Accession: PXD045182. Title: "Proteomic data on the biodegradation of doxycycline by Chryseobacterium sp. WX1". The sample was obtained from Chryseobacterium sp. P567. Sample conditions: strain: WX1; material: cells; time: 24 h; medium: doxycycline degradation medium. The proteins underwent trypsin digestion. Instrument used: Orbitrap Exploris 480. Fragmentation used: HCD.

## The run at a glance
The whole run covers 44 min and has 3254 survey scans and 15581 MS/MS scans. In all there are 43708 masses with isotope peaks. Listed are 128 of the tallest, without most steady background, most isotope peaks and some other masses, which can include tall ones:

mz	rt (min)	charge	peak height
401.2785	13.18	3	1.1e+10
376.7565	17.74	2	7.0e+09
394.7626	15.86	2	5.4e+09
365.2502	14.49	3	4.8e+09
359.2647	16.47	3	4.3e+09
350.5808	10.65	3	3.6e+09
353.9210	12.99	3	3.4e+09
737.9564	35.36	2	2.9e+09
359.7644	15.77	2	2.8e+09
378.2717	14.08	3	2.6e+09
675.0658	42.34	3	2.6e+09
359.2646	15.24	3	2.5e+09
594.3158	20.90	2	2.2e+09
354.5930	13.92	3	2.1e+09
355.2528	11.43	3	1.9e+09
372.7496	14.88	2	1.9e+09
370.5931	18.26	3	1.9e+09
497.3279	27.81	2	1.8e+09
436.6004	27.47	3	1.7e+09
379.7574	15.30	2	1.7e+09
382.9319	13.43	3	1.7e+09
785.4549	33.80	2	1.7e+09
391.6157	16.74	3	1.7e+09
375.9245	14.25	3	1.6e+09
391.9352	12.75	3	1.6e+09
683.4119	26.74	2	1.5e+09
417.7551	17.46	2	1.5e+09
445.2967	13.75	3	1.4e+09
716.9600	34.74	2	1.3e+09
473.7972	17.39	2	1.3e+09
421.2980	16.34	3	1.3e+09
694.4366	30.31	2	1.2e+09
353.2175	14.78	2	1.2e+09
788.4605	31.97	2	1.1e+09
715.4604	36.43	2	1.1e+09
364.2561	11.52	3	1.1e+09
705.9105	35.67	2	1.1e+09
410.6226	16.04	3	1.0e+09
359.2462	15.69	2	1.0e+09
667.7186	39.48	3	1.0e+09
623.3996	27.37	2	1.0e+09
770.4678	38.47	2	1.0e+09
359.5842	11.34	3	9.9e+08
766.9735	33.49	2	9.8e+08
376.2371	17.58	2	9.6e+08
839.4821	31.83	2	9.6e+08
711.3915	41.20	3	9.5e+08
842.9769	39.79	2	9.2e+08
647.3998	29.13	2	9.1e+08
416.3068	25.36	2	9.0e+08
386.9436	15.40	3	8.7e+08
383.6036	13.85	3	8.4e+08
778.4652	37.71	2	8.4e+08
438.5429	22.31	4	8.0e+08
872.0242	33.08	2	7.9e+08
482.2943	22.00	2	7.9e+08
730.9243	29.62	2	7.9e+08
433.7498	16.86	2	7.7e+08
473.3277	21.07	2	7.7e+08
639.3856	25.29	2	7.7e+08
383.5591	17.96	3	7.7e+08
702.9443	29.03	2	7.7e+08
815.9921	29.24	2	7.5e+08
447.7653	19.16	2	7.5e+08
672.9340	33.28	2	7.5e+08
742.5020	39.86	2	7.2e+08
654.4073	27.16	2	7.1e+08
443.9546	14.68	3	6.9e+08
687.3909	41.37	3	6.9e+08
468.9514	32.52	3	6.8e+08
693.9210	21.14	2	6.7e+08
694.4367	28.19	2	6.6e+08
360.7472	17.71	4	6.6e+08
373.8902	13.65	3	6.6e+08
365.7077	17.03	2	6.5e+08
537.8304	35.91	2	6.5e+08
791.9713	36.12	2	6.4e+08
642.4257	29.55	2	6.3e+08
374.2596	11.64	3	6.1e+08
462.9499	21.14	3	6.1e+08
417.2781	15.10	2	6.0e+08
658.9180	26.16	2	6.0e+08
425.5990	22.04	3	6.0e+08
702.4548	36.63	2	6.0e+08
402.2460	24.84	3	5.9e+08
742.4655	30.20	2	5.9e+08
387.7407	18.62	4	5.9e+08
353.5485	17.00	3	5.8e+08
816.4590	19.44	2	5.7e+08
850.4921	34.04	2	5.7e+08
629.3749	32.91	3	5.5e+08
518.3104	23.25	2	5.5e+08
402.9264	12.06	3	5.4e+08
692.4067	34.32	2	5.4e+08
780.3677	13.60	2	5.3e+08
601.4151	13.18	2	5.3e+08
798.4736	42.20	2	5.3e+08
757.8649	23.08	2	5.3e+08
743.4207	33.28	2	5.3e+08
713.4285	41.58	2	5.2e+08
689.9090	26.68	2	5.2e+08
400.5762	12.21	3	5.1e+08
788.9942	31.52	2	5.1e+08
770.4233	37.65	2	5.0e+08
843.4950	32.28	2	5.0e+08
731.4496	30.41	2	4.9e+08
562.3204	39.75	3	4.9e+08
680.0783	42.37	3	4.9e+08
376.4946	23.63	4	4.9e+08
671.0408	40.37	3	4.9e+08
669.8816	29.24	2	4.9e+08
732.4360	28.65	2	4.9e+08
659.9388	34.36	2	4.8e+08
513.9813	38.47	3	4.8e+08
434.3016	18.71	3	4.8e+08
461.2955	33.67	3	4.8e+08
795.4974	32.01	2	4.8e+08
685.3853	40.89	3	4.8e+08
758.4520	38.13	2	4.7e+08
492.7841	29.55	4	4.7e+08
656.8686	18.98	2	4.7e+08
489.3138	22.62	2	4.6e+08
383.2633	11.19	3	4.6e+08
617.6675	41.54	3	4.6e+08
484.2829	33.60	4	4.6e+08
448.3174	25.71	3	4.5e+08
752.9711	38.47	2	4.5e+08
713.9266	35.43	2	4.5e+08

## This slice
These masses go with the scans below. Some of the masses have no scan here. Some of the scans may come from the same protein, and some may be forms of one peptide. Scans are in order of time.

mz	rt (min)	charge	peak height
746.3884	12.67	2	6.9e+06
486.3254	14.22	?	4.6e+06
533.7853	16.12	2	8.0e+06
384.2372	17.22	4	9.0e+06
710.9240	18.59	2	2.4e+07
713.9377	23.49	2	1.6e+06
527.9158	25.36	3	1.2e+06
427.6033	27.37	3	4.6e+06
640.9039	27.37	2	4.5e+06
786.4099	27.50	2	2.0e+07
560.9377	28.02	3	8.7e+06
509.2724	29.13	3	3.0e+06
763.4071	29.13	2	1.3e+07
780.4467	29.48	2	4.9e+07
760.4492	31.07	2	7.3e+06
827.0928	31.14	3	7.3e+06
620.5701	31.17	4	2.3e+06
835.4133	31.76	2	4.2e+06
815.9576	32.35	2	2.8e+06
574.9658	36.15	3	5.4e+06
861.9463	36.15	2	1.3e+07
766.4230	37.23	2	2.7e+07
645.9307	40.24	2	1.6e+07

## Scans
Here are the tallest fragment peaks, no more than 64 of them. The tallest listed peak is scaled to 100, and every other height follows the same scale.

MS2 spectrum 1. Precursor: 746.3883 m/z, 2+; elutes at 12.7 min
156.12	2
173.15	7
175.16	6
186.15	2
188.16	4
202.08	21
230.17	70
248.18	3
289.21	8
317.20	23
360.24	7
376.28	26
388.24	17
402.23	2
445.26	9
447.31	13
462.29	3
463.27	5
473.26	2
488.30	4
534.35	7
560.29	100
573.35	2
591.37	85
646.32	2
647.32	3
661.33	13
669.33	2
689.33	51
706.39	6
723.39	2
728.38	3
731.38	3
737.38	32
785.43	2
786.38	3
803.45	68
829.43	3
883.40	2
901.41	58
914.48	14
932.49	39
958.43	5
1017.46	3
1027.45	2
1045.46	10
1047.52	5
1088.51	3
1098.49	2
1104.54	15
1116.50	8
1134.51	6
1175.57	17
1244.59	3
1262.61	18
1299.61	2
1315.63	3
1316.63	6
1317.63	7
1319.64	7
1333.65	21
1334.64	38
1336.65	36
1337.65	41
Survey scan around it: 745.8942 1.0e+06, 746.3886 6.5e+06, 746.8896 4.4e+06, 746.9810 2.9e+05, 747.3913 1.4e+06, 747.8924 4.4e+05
Explained peaks:
* 230.17 = whole tag
* 289.21 = a(1)
* 317.20 = b(1)
* 360.24 = a(2)
* 376.28 = y(1)
* 388.24 = b(2)
* 402.23 = y(6)^2
* 445.26 = b(3)
* 447.31 = y(2)
* 534.35 = y(3)
* 560.29 = b(4)
* 573.35 = y(4)-H2O
* 591.37 = y(4)
* 661.33 = a(5)
* 689.33 = b(5)
* 706.39 = y(5)
* 737.38 = parent-H2O^2
* 785.43 = y(6)-H2O
* 786.38 = b(6)
* 803.45 = y(6)
* 883.40 = b(7)-H2O
* 901.41 = b(7)
* 914.48 = y(7)-H2O
* 932.49 = y(7)
* 958.43 = b(8)
* 1017.46 = a(9)
* 1027.45 = b(9)-H2O
* 1045.46 = b(9)
* 1047.52 = y(8)
* 1088.51 = a(10)
* 1098.49 = b(10)-H2O
* 1104.54 = y(9)
* 1116.50 = b(10)
* 1175.57 = y(10)
Putative IDs: {"(+229.16)-SAGDEPDGSAK(+229.16)": "99%"}

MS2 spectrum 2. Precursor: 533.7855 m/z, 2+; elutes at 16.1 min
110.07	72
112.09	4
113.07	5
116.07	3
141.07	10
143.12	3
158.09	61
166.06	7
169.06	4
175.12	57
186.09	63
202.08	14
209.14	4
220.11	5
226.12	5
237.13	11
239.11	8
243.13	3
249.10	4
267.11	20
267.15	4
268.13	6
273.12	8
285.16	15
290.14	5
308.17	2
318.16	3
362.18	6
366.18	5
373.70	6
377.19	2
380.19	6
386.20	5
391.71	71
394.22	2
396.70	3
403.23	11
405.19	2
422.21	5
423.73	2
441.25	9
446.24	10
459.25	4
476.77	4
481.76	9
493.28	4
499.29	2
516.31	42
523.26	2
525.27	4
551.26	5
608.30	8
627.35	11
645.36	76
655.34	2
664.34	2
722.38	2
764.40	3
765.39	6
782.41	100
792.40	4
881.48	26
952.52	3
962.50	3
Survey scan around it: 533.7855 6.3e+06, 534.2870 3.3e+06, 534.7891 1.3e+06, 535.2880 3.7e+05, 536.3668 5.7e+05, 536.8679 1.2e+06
Explained peaks:
* 110.07 = imm(H)
* 112.09 = imm(R-NH3)
* 158.09 = a(2)
* 169.06 = b(2)-NH3
* 175.12 = y(1)
* 186.09 = b(2)
* 209.14 = VH-CO internal
* 237.13 = VH internal
* 239.11 = HE-CO internal
* 243.13 = EL internal
* 249.10 = HE-H2O internal
* 267.11 = HE internal
* 267.15 = b(3)-H2O
* 268.13 = b(3)-NH3
* 273.12 = y(2)-NH3
* 285.16 = b(3)
* 290.14 = y(2)
* 308.17 = AVH internal
* 362.18 = HEL-H2O internal
* 366.18 = VHE internal
* 380.19 = HEL internal
* 386.20 = y(3)-NH3
* 391.71 = y(6)^2
* 394.22 = a(4)
* 403.23 = y(3)
* 405.19 = b(4)-NH3
* 422.21 = b(4)
* 441.25 = y(7)^2
* 476.77 = y(8)^2
* 493.28 = HELL internal
* 499.29 = y(4)-NH3
* 516.31 = y(4)
* 523.26 = a(5)
* 525.27 = parent-NH3^2
* 551.26 = b(5)
* 627.35 = y(5)-H2O
* 645.36 = y(5)
* 664.34 = b(6)
* 764.40 = y(6)-H2O
* 765.39 = y(6)-NH3
* 782.41 = y(6)
* 881.48 = y(7)
* 952.52 = y(8)
Putative IDs: {"NAVHELLDR": "99%"}

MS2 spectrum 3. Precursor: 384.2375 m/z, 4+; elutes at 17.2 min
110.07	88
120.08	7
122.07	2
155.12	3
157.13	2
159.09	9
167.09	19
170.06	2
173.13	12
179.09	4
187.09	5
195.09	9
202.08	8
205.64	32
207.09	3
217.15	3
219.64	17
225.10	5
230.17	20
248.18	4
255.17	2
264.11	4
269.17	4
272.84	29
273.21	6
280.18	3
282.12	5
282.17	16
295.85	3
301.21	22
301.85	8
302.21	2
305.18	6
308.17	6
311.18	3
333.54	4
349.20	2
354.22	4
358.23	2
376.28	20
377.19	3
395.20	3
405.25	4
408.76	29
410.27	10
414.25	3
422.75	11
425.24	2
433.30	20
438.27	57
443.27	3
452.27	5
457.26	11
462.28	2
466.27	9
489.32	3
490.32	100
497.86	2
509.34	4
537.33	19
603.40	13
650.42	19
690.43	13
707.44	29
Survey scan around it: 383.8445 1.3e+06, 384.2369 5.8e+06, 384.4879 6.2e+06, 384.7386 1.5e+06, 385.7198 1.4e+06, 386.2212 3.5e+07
Explained peaks:
* 110.07 = imm(H)
* 167.09 = GH-CO internal
* 195.09 = GH internal
* 207.09 = HS-H2O internal
* 217.15 = y(2)^2
* 219.64 = b(2)^2
* 225.10 = HS internal
* 230.17 = whole tag
* 264.11 = GHS-H2O internal
* 269.17 = b(3)^2
* 273.21 = a(1)
* 282.12 = GHS internal
* 282.17 = b(6)^3
* 301.21 = b(1)
* 302.21 = y(4)^2
* 308.17 = LGH internal
* 311.18 = b(7)^3
* 354.22 = b(5)^2
* 376.28 = y(1)
* 395.20 = LGHS internal
* 405.25 = y(6)-H2O^2
* 410.27 = a(2)
* 414.25 = y(6)^2
* 422.75 = b(6)^2
* 433.30 = y(2)
* 438.27 = b(2)
* 457.26 = b(7)-H2O^2
* 466.27 = b(7)^2
* 490.32 = y(3)
* 509.34 = a(3)
* 537.33 = b(3)
* 603.40 = y(4)
* 650.42 = b(4)
* 690.43 = y(5)
* 707.44 = b(5)
Putative IDs: {"(+229.16)-AHVLGHSLGGK(+229.16)": "99%"}

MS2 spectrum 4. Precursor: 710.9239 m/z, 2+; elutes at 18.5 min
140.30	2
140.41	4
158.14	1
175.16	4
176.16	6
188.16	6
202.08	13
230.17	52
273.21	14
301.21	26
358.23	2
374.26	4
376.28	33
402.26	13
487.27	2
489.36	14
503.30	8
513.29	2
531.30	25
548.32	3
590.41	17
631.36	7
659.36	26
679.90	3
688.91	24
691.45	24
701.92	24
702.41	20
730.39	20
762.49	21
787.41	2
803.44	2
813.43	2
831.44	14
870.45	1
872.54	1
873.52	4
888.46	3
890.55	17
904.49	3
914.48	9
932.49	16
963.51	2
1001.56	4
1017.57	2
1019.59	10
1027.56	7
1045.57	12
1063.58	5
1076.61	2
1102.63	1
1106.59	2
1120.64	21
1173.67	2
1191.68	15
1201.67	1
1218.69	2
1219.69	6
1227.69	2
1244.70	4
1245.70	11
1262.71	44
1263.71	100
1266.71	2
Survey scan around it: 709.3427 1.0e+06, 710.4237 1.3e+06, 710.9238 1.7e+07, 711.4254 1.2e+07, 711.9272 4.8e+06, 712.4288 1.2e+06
Explained peaks:
* 230.17 = whole tag
* 273.21 = a(1)
* 301.21 = b(1)
* 374.26 = a(2)
* 376.28 = y(1)
* 402.26 = b(2)
* 489.36 = y(2)
* 503.30 = a(3)
* 513.29 = b(3)-H2O
* 531.30 = b(3)
* 590.41 = y(3)
* 631.36 = a(4)
* 659.36 = b(4)
* 691.45 = y(4)
* 701.92 = parent-H2O^2
* 702.41 = parent-NH3^2
* 730.39 = b(5)
* 762.49 = y(5)
* 803.44 = a(6)
* 813.43 = b(6)-H2O
* 831.44 = b(6)
* 872.54 = y(6)-H2O
* 873.52 = y(6)-NH3
* 890.55 = y(6)
* 904.49 = a(7)
* 914.48 = b(7)-H2O
* 932.49 = b(7)
* 1017.57 = a(8)
* 1019.59 = y(7)
* 1027.56 = b(8)-H2O
* 1045.57 = b(8)
* 1102.63 = y(8)-H2O
* 1120.64 = y(8)
Putative IDs: {"(+229.16)-ATEQATTLK(+229.16)": "99%"}

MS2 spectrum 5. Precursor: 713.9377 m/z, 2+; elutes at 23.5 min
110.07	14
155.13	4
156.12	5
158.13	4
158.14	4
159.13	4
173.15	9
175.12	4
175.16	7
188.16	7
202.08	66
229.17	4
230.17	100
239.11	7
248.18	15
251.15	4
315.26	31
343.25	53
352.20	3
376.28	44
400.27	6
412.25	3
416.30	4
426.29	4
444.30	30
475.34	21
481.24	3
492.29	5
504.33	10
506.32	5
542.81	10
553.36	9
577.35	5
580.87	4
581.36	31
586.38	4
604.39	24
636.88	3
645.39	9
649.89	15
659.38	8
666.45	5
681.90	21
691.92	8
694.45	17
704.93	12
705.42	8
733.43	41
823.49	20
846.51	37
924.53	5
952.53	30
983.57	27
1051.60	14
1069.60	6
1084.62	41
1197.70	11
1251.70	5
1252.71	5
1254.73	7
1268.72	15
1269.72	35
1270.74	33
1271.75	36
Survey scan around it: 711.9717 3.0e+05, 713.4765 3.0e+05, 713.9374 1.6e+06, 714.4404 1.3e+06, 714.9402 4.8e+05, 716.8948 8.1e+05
Explained peaks:
* 110.07 = imm(H)
* 230.17 = whole tag
* 239.11 = TH internal
* 251.15 = HL internal
* 315.26 = a(1)
* 343.25 = b(1)
* 352.20 = THL internal
* 376.28 = y(1)
* 412.25 = b(5)^2
* 416.30 = a(2)
* 426.29 = b(2)-H2O
* 444.30 = b(2)
* 475.34 = y(2)
* 481.24 = THLE internal
* 492.29 = y(6)^2
* 542.81 = y(7)^2
* 553.36 = a(3)
* 581.36 = b(3)
* 586.38 = y(3)-H2O
* 604.39 = y(3)
* 666.45 = a(4)
* 694.45 = b(4)
* 704.93 = parent-H2O^2
* 733.43 = y(4)
* 823.49 = b(5)
* 846.51 = y(5)
* 924.53 = a(6)
* 952.53 = b(6)
* 983.57 = y(6)
* 1051.60 = b(7)
* 1084.62 = y(7)
Putative IDs: {"(+229.16)-ITHLEEVK(+229.16)": "99%"}

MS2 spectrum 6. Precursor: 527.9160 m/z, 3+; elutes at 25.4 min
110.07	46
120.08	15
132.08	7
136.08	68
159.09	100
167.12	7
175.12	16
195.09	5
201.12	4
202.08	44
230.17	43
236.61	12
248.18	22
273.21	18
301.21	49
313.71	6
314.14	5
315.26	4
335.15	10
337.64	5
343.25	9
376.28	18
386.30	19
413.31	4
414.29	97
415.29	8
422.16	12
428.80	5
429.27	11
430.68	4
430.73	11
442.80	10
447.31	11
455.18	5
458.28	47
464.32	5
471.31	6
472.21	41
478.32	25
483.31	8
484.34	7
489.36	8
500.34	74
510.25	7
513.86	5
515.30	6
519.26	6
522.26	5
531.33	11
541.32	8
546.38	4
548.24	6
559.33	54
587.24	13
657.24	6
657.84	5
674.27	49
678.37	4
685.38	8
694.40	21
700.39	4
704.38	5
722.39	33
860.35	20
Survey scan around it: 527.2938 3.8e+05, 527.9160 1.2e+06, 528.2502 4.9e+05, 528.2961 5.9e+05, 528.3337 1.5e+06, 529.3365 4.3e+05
Explained peaks:
* 110.07 = imm(H)
* 136.08 = imm(Y)
* 159.09 = imm(W)
* 175.12 = y(1)
* 230.17 = whole tag
* 236.61 = y(3)^2
* 315.26 = a(1)
* 335.15 = y(2)
* 337.64 = y(5)^2
* 343.25 = b(1)
* 422.16 = y(6)-NH3^2
* 430.68 = y(6)^2
* 455.18 = y(3)-NH3
* 458.28 = b(2)
* 472.21 = y(3)
* 531.33 = a(3)
* 541.32 = b(3)-H2O
* 559.33 = b(3)
* 587.24 = y(4)
* 657.24 = y(5)-NH3
* 674.27 = y(5)
* 694.40 = a(4)
* 704.38 = b(4)-H2O
* 722.39 = b(4)
* 860.35 = y(6)
Putative IDs: {"(+229.16)-LDTYWSDHC(+57.02)R": "99%"}

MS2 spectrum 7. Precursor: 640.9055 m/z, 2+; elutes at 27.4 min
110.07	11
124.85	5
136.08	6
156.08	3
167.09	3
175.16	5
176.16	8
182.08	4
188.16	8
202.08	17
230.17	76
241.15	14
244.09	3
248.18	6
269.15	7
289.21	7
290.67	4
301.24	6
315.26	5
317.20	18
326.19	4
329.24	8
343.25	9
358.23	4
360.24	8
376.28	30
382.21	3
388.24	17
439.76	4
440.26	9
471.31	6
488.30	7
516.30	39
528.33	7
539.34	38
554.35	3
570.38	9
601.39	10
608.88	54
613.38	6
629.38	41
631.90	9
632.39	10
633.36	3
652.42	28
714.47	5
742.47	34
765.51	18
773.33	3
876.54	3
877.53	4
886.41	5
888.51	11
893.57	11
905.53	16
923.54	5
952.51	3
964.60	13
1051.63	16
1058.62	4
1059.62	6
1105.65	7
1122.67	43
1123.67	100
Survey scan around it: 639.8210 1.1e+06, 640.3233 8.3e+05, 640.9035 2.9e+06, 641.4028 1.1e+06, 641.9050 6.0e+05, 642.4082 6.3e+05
Explained peaks:
* 136.08 = imm(Y)
* 230.17 = whole tag
* 289.21 = a(1)
* 317.20 = b(1)
* 360.24 = a(2)
* 376.28 = y(1)
* 388.24 = b(2)
* 488.30 = a(3)
* 516.30 = b(3)
* 539.34 = y(2)
* 601.39 = a(4)
* 629.38 = b(4)
* 631.90 = parent-H2O^2
* 632.39 = parent-NH3^2
* 652.42 = y(3)
* 714.47 = a(5)
* 742.47 = b(5)
* 765.51 = y(4)
* 876.54 = y(5)-NH3
* 877.53 = a(6)
* 893.57 = y(5)
* 905.53 = b(6)
* 964.60 = y(6)
Putative IDs: {"(+229.16)-SAQLLYK(+229.16)": "85%", "anything else": "15%"}

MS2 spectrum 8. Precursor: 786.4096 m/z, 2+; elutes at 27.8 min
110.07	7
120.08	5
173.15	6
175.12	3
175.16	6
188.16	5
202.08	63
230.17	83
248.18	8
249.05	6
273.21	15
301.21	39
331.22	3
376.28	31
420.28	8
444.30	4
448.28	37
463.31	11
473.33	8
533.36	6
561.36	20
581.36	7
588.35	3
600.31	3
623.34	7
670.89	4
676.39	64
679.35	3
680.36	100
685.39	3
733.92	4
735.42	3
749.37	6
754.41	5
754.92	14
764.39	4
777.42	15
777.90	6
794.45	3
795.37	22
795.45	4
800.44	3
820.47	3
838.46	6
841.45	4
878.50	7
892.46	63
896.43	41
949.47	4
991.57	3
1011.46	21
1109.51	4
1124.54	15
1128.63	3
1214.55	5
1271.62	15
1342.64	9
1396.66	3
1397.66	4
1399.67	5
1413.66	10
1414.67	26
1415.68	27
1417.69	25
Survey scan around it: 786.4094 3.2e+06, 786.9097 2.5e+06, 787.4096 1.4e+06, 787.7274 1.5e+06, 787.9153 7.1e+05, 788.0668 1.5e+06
Explained peaks:
* 120.08 = imm(F)
* 230.17 = whole tag
* 273.21 = a(1)
* 301.21 = b(1)
* 376.28 = y(1)
* 420.28 = a(2)
* 448.28 = b(2)
* 463.31 = y(2)
* 533.36 = a(3)
* 561.36 = b(3)
* 623.34 = y(3)
* 676.39 = b(4)
* 680.36 = y(4)
* 777.90 = parent-NH3^2
* 892.46 = b(6)
* 896.43 = y(6)
* 949.47 = b(7)
* 1011.46 = y(7)
* 1109.51 = b(8)
* 1124.54 = y(8)
* 1271.62 = y(9)
Putative IDs: {"(+229.16)-AFLDTN(+0.98)GC(+57.02)SK(+229.16)": "99%"}

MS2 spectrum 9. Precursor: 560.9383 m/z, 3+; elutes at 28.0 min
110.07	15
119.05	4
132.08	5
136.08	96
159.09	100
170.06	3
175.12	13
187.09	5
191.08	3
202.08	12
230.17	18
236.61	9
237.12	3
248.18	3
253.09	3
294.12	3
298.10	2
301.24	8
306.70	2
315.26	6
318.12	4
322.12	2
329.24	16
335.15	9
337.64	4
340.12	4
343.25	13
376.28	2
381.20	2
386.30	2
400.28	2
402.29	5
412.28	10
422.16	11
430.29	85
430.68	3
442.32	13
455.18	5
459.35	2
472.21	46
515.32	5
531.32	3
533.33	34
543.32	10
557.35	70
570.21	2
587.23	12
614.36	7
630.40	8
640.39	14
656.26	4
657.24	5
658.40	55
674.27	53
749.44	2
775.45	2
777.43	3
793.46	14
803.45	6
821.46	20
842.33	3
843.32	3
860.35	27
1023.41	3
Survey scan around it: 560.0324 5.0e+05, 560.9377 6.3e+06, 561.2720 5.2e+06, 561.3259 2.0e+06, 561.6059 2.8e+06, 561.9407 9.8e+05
Relative to scan 6, this peptide measures about 99.07 Da heavier. The peaks in common include that scan's y(2), y(3), y(3)^2, y(4), y(5), y(5)^2, y(6) and y(6)^2. Moved by the same mass: that scan's b(1) to 442.32 (b(2) here), b(2) to 557.35 (b(3) here), b(3) to 658.40 (b(4) here), b(4) to 821.46 (b(5) here).
Explained peaks:
* 110.07 = imm(H)
* 136.08 = imm(Y)
* 159.09 = imm(W)
* 175.12 = y(1)
* 230.17 = whole tag
* 236.61 = y(3)^2
* 253.09 = DH internal
* 294.12 = y(4)^2
* 298.10 = HC(+57.02) internal
* 301.24 = a(1)
* 318.12 = y(2)-NH3
* 322.12 = SDH-H2O internal
* 329.24 = b(1)
* 335.15 = y(2)
* 337.64 = y(5)^2
* 340.12 = SDH internal
* 422.16 = y(6)-NH3^2
* 430.68 = y(6)^2
* 442.32 = b(2)
* 455.18 = y(3)-NH3
* 472.21 = y(3)
* 557.35 = b(3)
* 570.21 = y(4)-NH3
* 587.23 = y(4)
* 630.40 = a(4)
* 640.39 = b(4)-H2O
* 656.26 = y(5)-H2O
* 657.24 = y(5)-NH3
* 658.40 = b(4)
* 674.27 = y(5)
* 793.46 = a(5)
* 803.45 = b(5)-H2O
* 821.46 = b(5)
* 842.33 = y(6)-H2O
* 843.32 = y(6)-NH3
* 860.35 = y(6)
* 1023.41 = y(7)
Putative IDs: {"(+229.16)-VLDTYWSDHC(+57.02)R": "99%"}

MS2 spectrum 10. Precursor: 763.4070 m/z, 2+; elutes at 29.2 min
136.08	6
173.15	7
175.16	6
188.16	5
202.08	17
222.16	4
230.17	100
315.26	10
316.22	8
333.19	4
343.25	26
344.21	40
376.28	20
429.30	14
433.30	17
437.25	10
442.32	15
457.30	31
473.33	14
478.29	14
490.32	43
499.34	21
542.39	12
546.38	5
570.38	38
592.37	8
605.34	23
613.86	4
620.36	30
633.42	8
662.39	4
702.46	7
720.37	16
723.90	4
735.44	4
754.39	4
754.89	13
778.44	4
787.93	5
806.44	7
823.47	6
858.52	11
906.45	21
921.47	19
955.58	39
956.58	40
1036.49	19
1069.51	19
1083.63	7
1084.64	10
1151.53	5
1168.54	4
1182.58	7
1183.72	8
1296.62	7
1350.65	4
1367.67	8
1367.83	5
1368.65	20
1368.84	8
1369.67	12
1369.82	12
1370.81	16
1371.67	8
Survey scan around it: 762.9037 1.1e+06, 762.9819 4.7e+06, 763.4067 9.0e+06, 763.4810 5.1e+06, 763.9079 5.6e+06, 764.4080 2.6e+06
Explained peaks:
* 136.08 = imm(Y)
* 230.17 = whole tag
* 316.22 = a(1)
* 344.21 = b(1)
* 376.28 = y(1)
* 429.30 = a(2)
* 457.30 = b(2)
* 490.32 = y(2)
* 592.37 = a(3)
* 605.34 = y(3)
* 620.36 = b(3)
* 720.37 = y(4)
* 754.89 = parent-NH3^2
* 778.44 = a(4)
* 806.44 = b(4)
* 906.45 = y(5)
* 921.47 = b(5)
* 1036.49 = b(6)
* 1069.51 = y(6)
Putative IDs: {"(+229.16)-NLYWDDNK(+229.16)": "99%"}

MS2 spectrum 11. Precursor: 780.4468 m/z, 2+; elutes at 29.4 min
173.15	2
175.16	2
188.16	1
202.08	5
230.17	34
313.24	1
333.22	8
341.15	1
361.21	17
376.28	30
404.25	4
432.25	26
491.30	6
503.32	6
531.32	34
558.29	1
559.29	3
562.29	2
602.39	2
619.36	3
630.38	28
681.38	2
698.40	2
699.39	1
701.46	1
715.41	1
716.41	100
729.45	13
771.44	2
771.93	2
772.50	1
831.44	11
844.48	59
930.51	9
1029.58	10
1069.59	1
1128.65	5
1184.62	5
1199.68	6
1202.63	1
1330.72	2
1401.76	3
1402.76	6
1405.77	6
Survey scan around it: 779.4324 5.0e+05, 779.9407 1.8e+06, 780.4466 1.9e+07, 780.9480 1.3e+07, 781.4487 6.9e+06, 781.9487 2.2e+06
Explained peaks:
* 230.17 = whole tag
* 333.22 = a(1)
* 341.15 = DPQ internal
* 361.21 = b(1)
* 376.28 = y(1)
* 404.25 = a(2)
* 432.25 = b(2)
* 491.30 = y(2)
* 503.32 = a(3)
* 531.32 = b(3)
* 602.39 = a(4)
* 619.36 = y(3)
* 630.38 = b(4)
* 698.40 = y(4)-H2O
* 699.39 = y(4)-NH3
* 701.46 = a(5)
* 716.41 = y(4)
* 729.45 = b(5)
* 771.44 = parent-H2O^2
* 771.93 = parent-NH3^2
* 831.44 = y(5)
* 844.48 = b(6)
* 930.51 = y(6)
* 1029.58 = y(7)
* 1069.59 = b(8)
* 1128.65 = y(8)
* 1184.62 = b(9)
* 1199.68 = y(9)
Putative IDs: {"(+229.16)-MAVVVDPQDK(+229.16)": "99%"}

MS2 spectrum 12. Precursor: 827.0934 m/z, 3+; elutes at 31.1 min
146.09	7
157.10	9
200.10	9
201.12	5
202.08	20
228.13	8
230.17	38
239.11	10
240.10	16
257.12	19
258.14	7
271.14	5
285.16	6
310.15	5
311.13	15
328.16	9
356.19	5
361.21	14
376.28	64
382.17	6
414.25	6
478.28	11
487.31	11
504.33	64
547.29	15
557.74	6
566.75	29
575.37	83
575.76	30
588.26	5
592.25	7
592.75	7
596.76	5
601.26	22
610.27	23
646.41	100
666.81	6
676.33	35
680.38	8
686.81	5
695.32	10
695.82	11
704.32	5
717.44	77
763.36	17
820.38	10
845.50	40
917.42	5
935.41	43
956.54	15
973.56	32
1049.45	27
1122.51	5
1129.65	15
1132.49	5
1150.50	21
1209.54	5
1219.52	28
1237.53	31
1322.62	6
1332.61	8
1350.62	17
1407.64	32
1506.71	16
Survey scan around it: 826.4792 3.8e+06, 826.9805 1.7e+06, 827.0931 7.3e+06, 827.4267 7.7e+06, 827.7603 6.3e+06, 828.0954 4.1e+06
Explained peaks:
* 157.10 = GV internal
* 200.10 = QA internal
* 201.12 = SL internal
* 228.13 = VQ internal
* 230.17 = whole tag
* 257.12 = QQ internal
* 258.14 = SLG internal
* 271.14 = QAA internal
* 285.16 = GVQ internal
* 328.16 = QQA internal
* 356.19 = VQQ internal
* 361.21 = b(1)
* 376.28 = y(1)
* 487.31 = y(2)-NH3
* 504.33 = y(2)
* 547.29 = b(2)
* 575.37 = y(3)
* 646.41 = y(4)
* 676.33 = b(3)
* 717.44 = y(5)
* 763.36 = b(4)
* 820.38 = b(5)
* 845.50 = y(6)
* 935.41 = b(6)
* 956.54 = y(7)-NH3
* 973.56 = y(7)
* 1049.45 = b(7)
* 1122.51 = a(8)
* 1129.65 = y(9)
* 1132.49 = b(8)-H2O
* 1150.50 = b(8)
* 1209.54 = a(9)
* 1219.52 = b(9)-H2O
* 1237.53 = b(9)
* 1322.62 = a(10)
* 1332.61 = b(10)-H2O
* 1350.62 = b(10)
* 1407.64 = b(11)
* 1506.71 = b(12)
Putative IDs: {"(+229.16)-MWESGDNTSLGVQQAAAQK(+229.16)": "99%"}

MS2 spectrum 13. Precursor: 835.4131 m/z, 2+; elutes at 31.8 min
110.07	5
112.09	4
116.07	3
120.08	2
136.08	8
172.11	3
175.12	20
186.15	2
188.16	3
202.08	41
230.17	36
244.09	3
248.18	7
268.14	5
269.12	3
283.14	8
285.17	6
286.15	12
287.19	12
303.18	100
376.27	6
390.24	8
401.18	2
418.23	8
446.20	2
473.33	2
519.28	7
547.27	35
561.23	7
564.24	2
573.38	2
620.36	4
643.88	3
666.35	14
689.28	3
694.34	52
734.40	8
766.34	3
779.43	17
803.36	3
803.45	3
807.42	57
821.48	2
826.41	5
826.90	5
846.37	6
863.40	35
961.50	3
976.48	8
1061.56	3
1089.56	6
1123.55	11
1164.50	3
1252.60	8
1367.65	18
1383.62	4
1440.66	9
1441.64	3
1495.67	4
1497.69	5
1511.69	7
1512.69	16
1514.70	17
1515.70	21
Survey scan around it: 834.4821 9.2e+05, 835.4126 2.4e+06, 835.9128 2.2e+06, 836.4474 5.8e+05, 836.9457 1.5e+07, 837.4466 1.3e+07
Explained peaks:
* 112.09 = imm(R-NH3)
* 120.08 = imm(F)
* 136.08 = imm(Y)
* 175.12 = y(1)
* 230.17 = whole tag
* 244.09 = DQ internal
* 283.14 = PGQ internal
* 285.17 = y(2)-H2O
* 286.15 = y(2)-NH3
* 287.19 = b(1)
* 303.18 = y(2)
* 390.24 = a(2)
* 401.18 = y(3)-NH3
* 418.23 = b(2)
* 446.20 = PGQY internal
* 519.28 = a(3)
* 547.27 = b(3)
* 561.23 = PGQYD internal
* 564.24 = y(4)-NH3
* 666.35 = a(4)
* 689.28 = PGQYDQ internal
* 694.34 = b(4)
* 766.34 = y(6)
* 779.43 = a(5)
* 807.42 = b(5)
* 826.41 = parent-H2O^2
* 826.90 = parent-NH3^2
* 846.37 = y(7)-NH3
* 863.40 = y(7)
* 961.50 = b(7)
* 976.48 = y(8)
* 1061.56 = a(8)
* 1089.56 = b(8)
* 1123.55 = y(9)
* 1367.65 = b(10)
Putative IDs: {"(+229.16)-GMEFLPGQYDQR": "99%"}

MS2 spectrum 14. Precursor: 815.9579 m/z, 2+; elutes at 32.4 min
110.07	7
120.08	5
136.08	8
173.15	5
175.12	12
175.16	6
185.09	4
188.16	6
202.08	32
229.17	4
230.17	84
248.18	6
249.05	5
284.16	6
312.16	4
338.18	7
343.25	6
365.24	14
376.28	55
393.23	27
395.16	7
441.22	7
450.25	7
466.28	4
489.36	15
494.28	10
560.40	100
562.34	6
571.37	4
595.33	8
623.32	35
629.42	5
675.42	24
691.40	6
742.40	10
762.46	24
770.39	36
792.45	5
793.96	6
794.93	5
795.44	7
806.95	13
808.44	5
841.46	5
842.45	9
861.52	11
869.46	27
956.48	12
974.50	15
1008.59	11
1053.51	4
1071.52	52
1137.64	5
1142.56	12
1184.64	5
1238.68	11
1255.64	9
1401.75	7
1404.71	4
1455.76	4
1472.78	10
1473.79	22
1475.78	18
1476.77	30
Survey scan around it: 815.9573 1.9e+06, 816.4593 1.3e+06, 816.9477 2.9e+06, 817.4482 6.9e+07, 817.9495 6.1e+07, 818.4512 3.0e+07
Explained peaks:
* 120.08 = imm(F)
* 136.08 = imm(Y)
* 230.17 = whole tag
* 365.24 = a(1)
* 376.28 = y(1)
* 393.23 = b(1)
* 466.28 = a(2)
* 489.36 = y(2)
* 494.28 = b(2)
* 560.40 = y(3)
* 595.33 = a(3)
* 623.32 = b(3)
* 675.42 = y(4)
* 742.40 = a(4)
* 762.46 = y(5)
* 770.39 = b(4)
* 806.95 = parent-H2O^2
* 841.46 = a(5)
* 861.52 = y(6)
* 869.46 = b(5)
* 1008.59 = y(7)
* 1053.51 = b(7)-H2O
* 1071.52 = b(7)
* 1137.64 = y(8)
* 1142.56 = b(8)
* 1238.68 = y(9)
* 1255.64 = b(9)
Putative IDs: {"(+229.16)-YTEFVSN(+0.98)AIK(+229.16)": "99%"}

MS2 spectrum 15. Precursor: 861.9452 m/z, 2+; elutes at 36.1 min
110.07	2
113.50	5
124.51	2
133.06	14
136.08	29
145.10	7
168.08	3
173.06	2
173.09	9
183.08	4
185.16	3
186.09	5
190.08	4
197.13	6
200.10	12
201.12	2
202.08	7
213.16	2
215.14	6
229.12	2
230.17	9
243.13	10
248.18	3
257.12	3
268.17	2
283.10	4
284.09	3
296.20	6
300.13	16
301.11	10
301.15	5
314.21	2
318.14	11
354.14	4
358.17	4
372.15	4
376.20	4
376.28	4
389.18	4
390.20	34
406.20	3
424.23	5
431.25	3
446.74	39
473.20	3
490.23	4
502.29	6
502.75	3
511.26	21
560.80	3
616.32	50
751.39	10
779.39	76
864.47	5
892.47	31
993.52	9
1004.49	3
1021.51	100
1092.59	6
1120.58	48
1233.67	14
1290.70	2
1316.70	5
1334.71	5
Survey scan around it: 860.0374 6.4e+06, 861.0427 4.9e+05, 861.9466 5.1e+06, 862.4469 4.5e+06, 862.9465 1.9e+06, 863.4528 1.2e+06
Explained peaks:
* 133.06 = y(1)
* 136.08 = imm(Y)
* 145.10 = TA-CO internal
* 173.06 = y(2)-NH3
* 173.09 = TA internal
* 185.16 = VI-CO internal
* 186.09 = AN internal
* 190.08 = y(2)
* 197.13 = IT-H2O internal
* 200.10 = AQ internal
* 201.12 = EV-CO internal
* 213.16 = VI internal
* 215.14 = IT internal
* 229.12 = EV internal
* 230.17 = whole tag
* 243.13 = LE internal
* 257.12 = AQG internal
* 296.20 = VIT-H2O internal
* 300.13 = y(3)-H2O
* 301.11 = y(3)-NH3
* 301.15 = TAQ internal
* 314.21 = VIT internal
* 318.14 = y(3)
* 358.17 = TAQG internal
* 372.15 = y(4)-NH3
* 389.18 = y(4)
* 406.20 = YLE internal
* 431.25 = b(3)
* 473.20 = y(5)-NH3
* 490.23 = y(5)
* 502.29 = b(4)
* 616.32 = b(5)
* 751.39 = a(6)
* 779.39 = b(6)
* 864.47 = a(7)
* 892.47 = b(7)
* 993.52 = a(8)
* 1004.49 = b(8)-NH3
* 1021.51 = b(8)
* 1092.59 = a(9)
* 1120.58 = b(9)
* 1233.67 = b(10)
* 1316.70 = b(11)-H2O
* 1334.71 = b(11)
Putative IDs: {"(+229.16)-GGSANYLEVITAQGN": "99%"}

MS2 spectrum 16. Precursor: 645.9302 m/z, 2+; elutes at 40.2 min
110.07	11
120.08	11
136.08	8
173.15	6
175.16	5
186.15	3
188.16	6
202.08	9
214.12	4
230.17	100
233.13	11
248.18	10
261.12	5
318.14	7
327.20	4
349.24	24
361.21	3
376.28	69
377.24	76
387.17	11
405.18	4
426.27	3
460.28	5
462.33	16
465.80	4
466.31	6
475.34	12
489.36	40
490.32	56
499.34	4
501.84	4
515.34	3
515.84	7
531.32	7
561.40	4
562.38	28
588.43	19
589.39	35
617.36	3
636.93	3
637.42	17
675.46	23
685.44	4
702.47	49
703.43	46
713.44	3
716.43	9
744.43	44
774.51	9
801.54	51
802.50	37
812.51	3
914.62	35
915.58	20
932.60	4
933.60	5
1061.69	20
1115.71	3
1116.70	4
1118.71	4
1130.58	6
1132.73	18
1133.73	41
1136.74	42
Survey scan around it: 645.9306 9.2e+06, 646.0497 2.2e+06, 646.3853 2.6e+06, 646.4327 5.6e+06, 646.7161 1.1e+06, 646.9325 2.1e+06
Explained peaks:
* 120.08 = imm(F)
* 214.12 = VN internal
* 230.17 = whole tag
* 327.20 = IVN internal
* 349.24 = a(1)
* 376.28 = y(1)
* 377.24 = b(1)
* 426.27 = IVNV internal
* 462.33 = a(2)
* 489.36 = y(2)
* 490.32 = b(2)
* 561.40 = a(3)
* 588.43 = y(3)
* 589.39 = b(3)
* 636.93 = parent-H2O^2
* 637.42 = parent-NH3^2
* 685.44 = y(4)-NH3
* 702.47 = y(4)
* 703.43 = b(4)
* 774.51 = a(5)
* 801.54 = y(5)
* 802.50 = b(5)
* 914.62 = y(6)
* 915.58 = b(6)
Putative IDs: {"(+229.16)-FIVNVLK(+229.16)": "99%"}

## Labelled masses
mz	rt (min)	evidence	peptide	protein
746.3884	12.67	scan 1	(+229.16)-SAGDEPDGSAK(+229.16)	Phosphoribosylformylglycinamidine synthase (A0A411DIW3)
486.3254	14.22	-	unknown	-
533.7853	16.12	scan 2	NAVHELLDR	Phosphoribosylformylglycinamidine synthase (A0A411DIW3)
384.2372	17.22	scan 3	(+229.16)-AHVLGHSLGGK(+229.16)	Alpha/beta fold hydrolase (A0A411DIY7)
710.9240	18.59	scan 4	(+229.16)-ATEQATTLK(+229.16)	Efflux transporter outer membrane subunit (A0A411DKA8)
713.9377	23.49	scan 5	(+229.16)-ITHLEEVK(+229.16)	Phosphoribosylformylglycinamidine synthase (A0A411DIW3)
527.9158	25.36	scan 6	(+229.16)-LDTYWSDHC(+57.02)R	Phosphoribosylformylglycinamidine synthase (A0A411DIW3)
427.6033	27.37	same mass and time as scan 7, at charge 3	(+229.16)-SAQLLYK(+229.16)	Efflux transporter outer membrane subunit (A0A411DKA8)
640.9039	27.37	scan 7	(+229.16)-SAQLLYK(+229.16)	Efflux transporter outer membrane subunit (A0A411DKA8)
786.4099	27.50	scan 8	(+229.16)-AFLDTN(+0.98)GC(+57.02)SK(+229.16)	Phosphoribosylformylglycinamidine synthase (A0A411DIW3)
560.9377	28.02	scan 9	(+229.16)-VLDTYWSDHC(+57.02)R	Phosphoribosylformylglycinamidine synthase (A0A411DIW3)
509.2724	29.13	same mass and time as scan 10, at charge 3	(+229.16)-NLYWDDNK(+229.16)	Alpha/beta fold hydrolase (A0A411DIY7)
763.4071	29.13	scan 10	(+229.16)-NLYWDDNK(+229.16)	Alpha/beta fold hydrolase (A0A411DIY7)
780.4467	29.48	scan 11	(+229.16)-MAVVVDPQDK(+229.16)	Phosphoribosylformylglycinamidine synthase (A0A411DIW3)
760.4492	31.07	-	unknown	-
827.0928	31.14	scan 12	(+229.16)-MWESGDNTSLGVQQAAAQK(+229.16)	Efflux transporter outer membrane subunit (A0A411DKA8)
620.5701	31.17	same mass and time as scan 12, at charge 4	(+229.16)-MWESGDNTSLGVQQAAAQK(+229.16)	Efflux transporter outer membrane subunit (A0A411DKA8)
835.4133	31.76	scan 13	(+229.16)-GMEFLPGQYDQR	Phosphoribosylformylglycinamidine synthase (A0A411DIW3)
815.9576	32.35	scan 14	(+229.16)-YTEFVSN(+0.98)AIK(+229.16)	Alpha/beta fold hydrolase (A0A411DIY7)
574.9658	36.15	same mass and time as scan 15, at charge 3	(+229.16)-GGSANYLEVITAQGN	Efflux transporter outer membrane subunit (A0A411DKA8)
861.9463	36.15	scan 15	(+229.16)-GGSANYLEVITAQGN	Efflux transporter outer membrane subunit (A0A411DKA8)
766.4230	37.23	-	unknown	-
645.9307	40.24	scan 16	(+229.16)-FIVNVLK(+229.16)	Phosphoribosylformylglycinamidine synthase (A0A411DIW3)

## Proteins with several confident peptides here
- Scans 1, 2, 5, 6, 8, 9, 11, 13 and 16: 9 peptides of Phosphoribosylformylglycinamidine synthase (EU348_03130, A0A411DIW3, Chryseobacterium indologenes). These scans cover residues 80-91, 209-219, 543-552, 593-602, 608-615, 1034-1051 and 1057-1065 of its 1231 residues.
- Scans 3, 10 and 14: 3 peptides of Alpha/beta fold hydrolase (EU348_03725, A0A411DIY7, Chryseobacterium indologenes). These scans cover residues 82-92, 163-170 and 185-194 of its 259 residues.
- Scans 4, 7, 12 and 15: 4 peptides of Efflux transporter outer membrane subunit (EU348_06055, A0A411DKA8, Chryseobacterium indologenes). These scans cover residues 213-231, 405-413 and 418-439 of its 470 residues.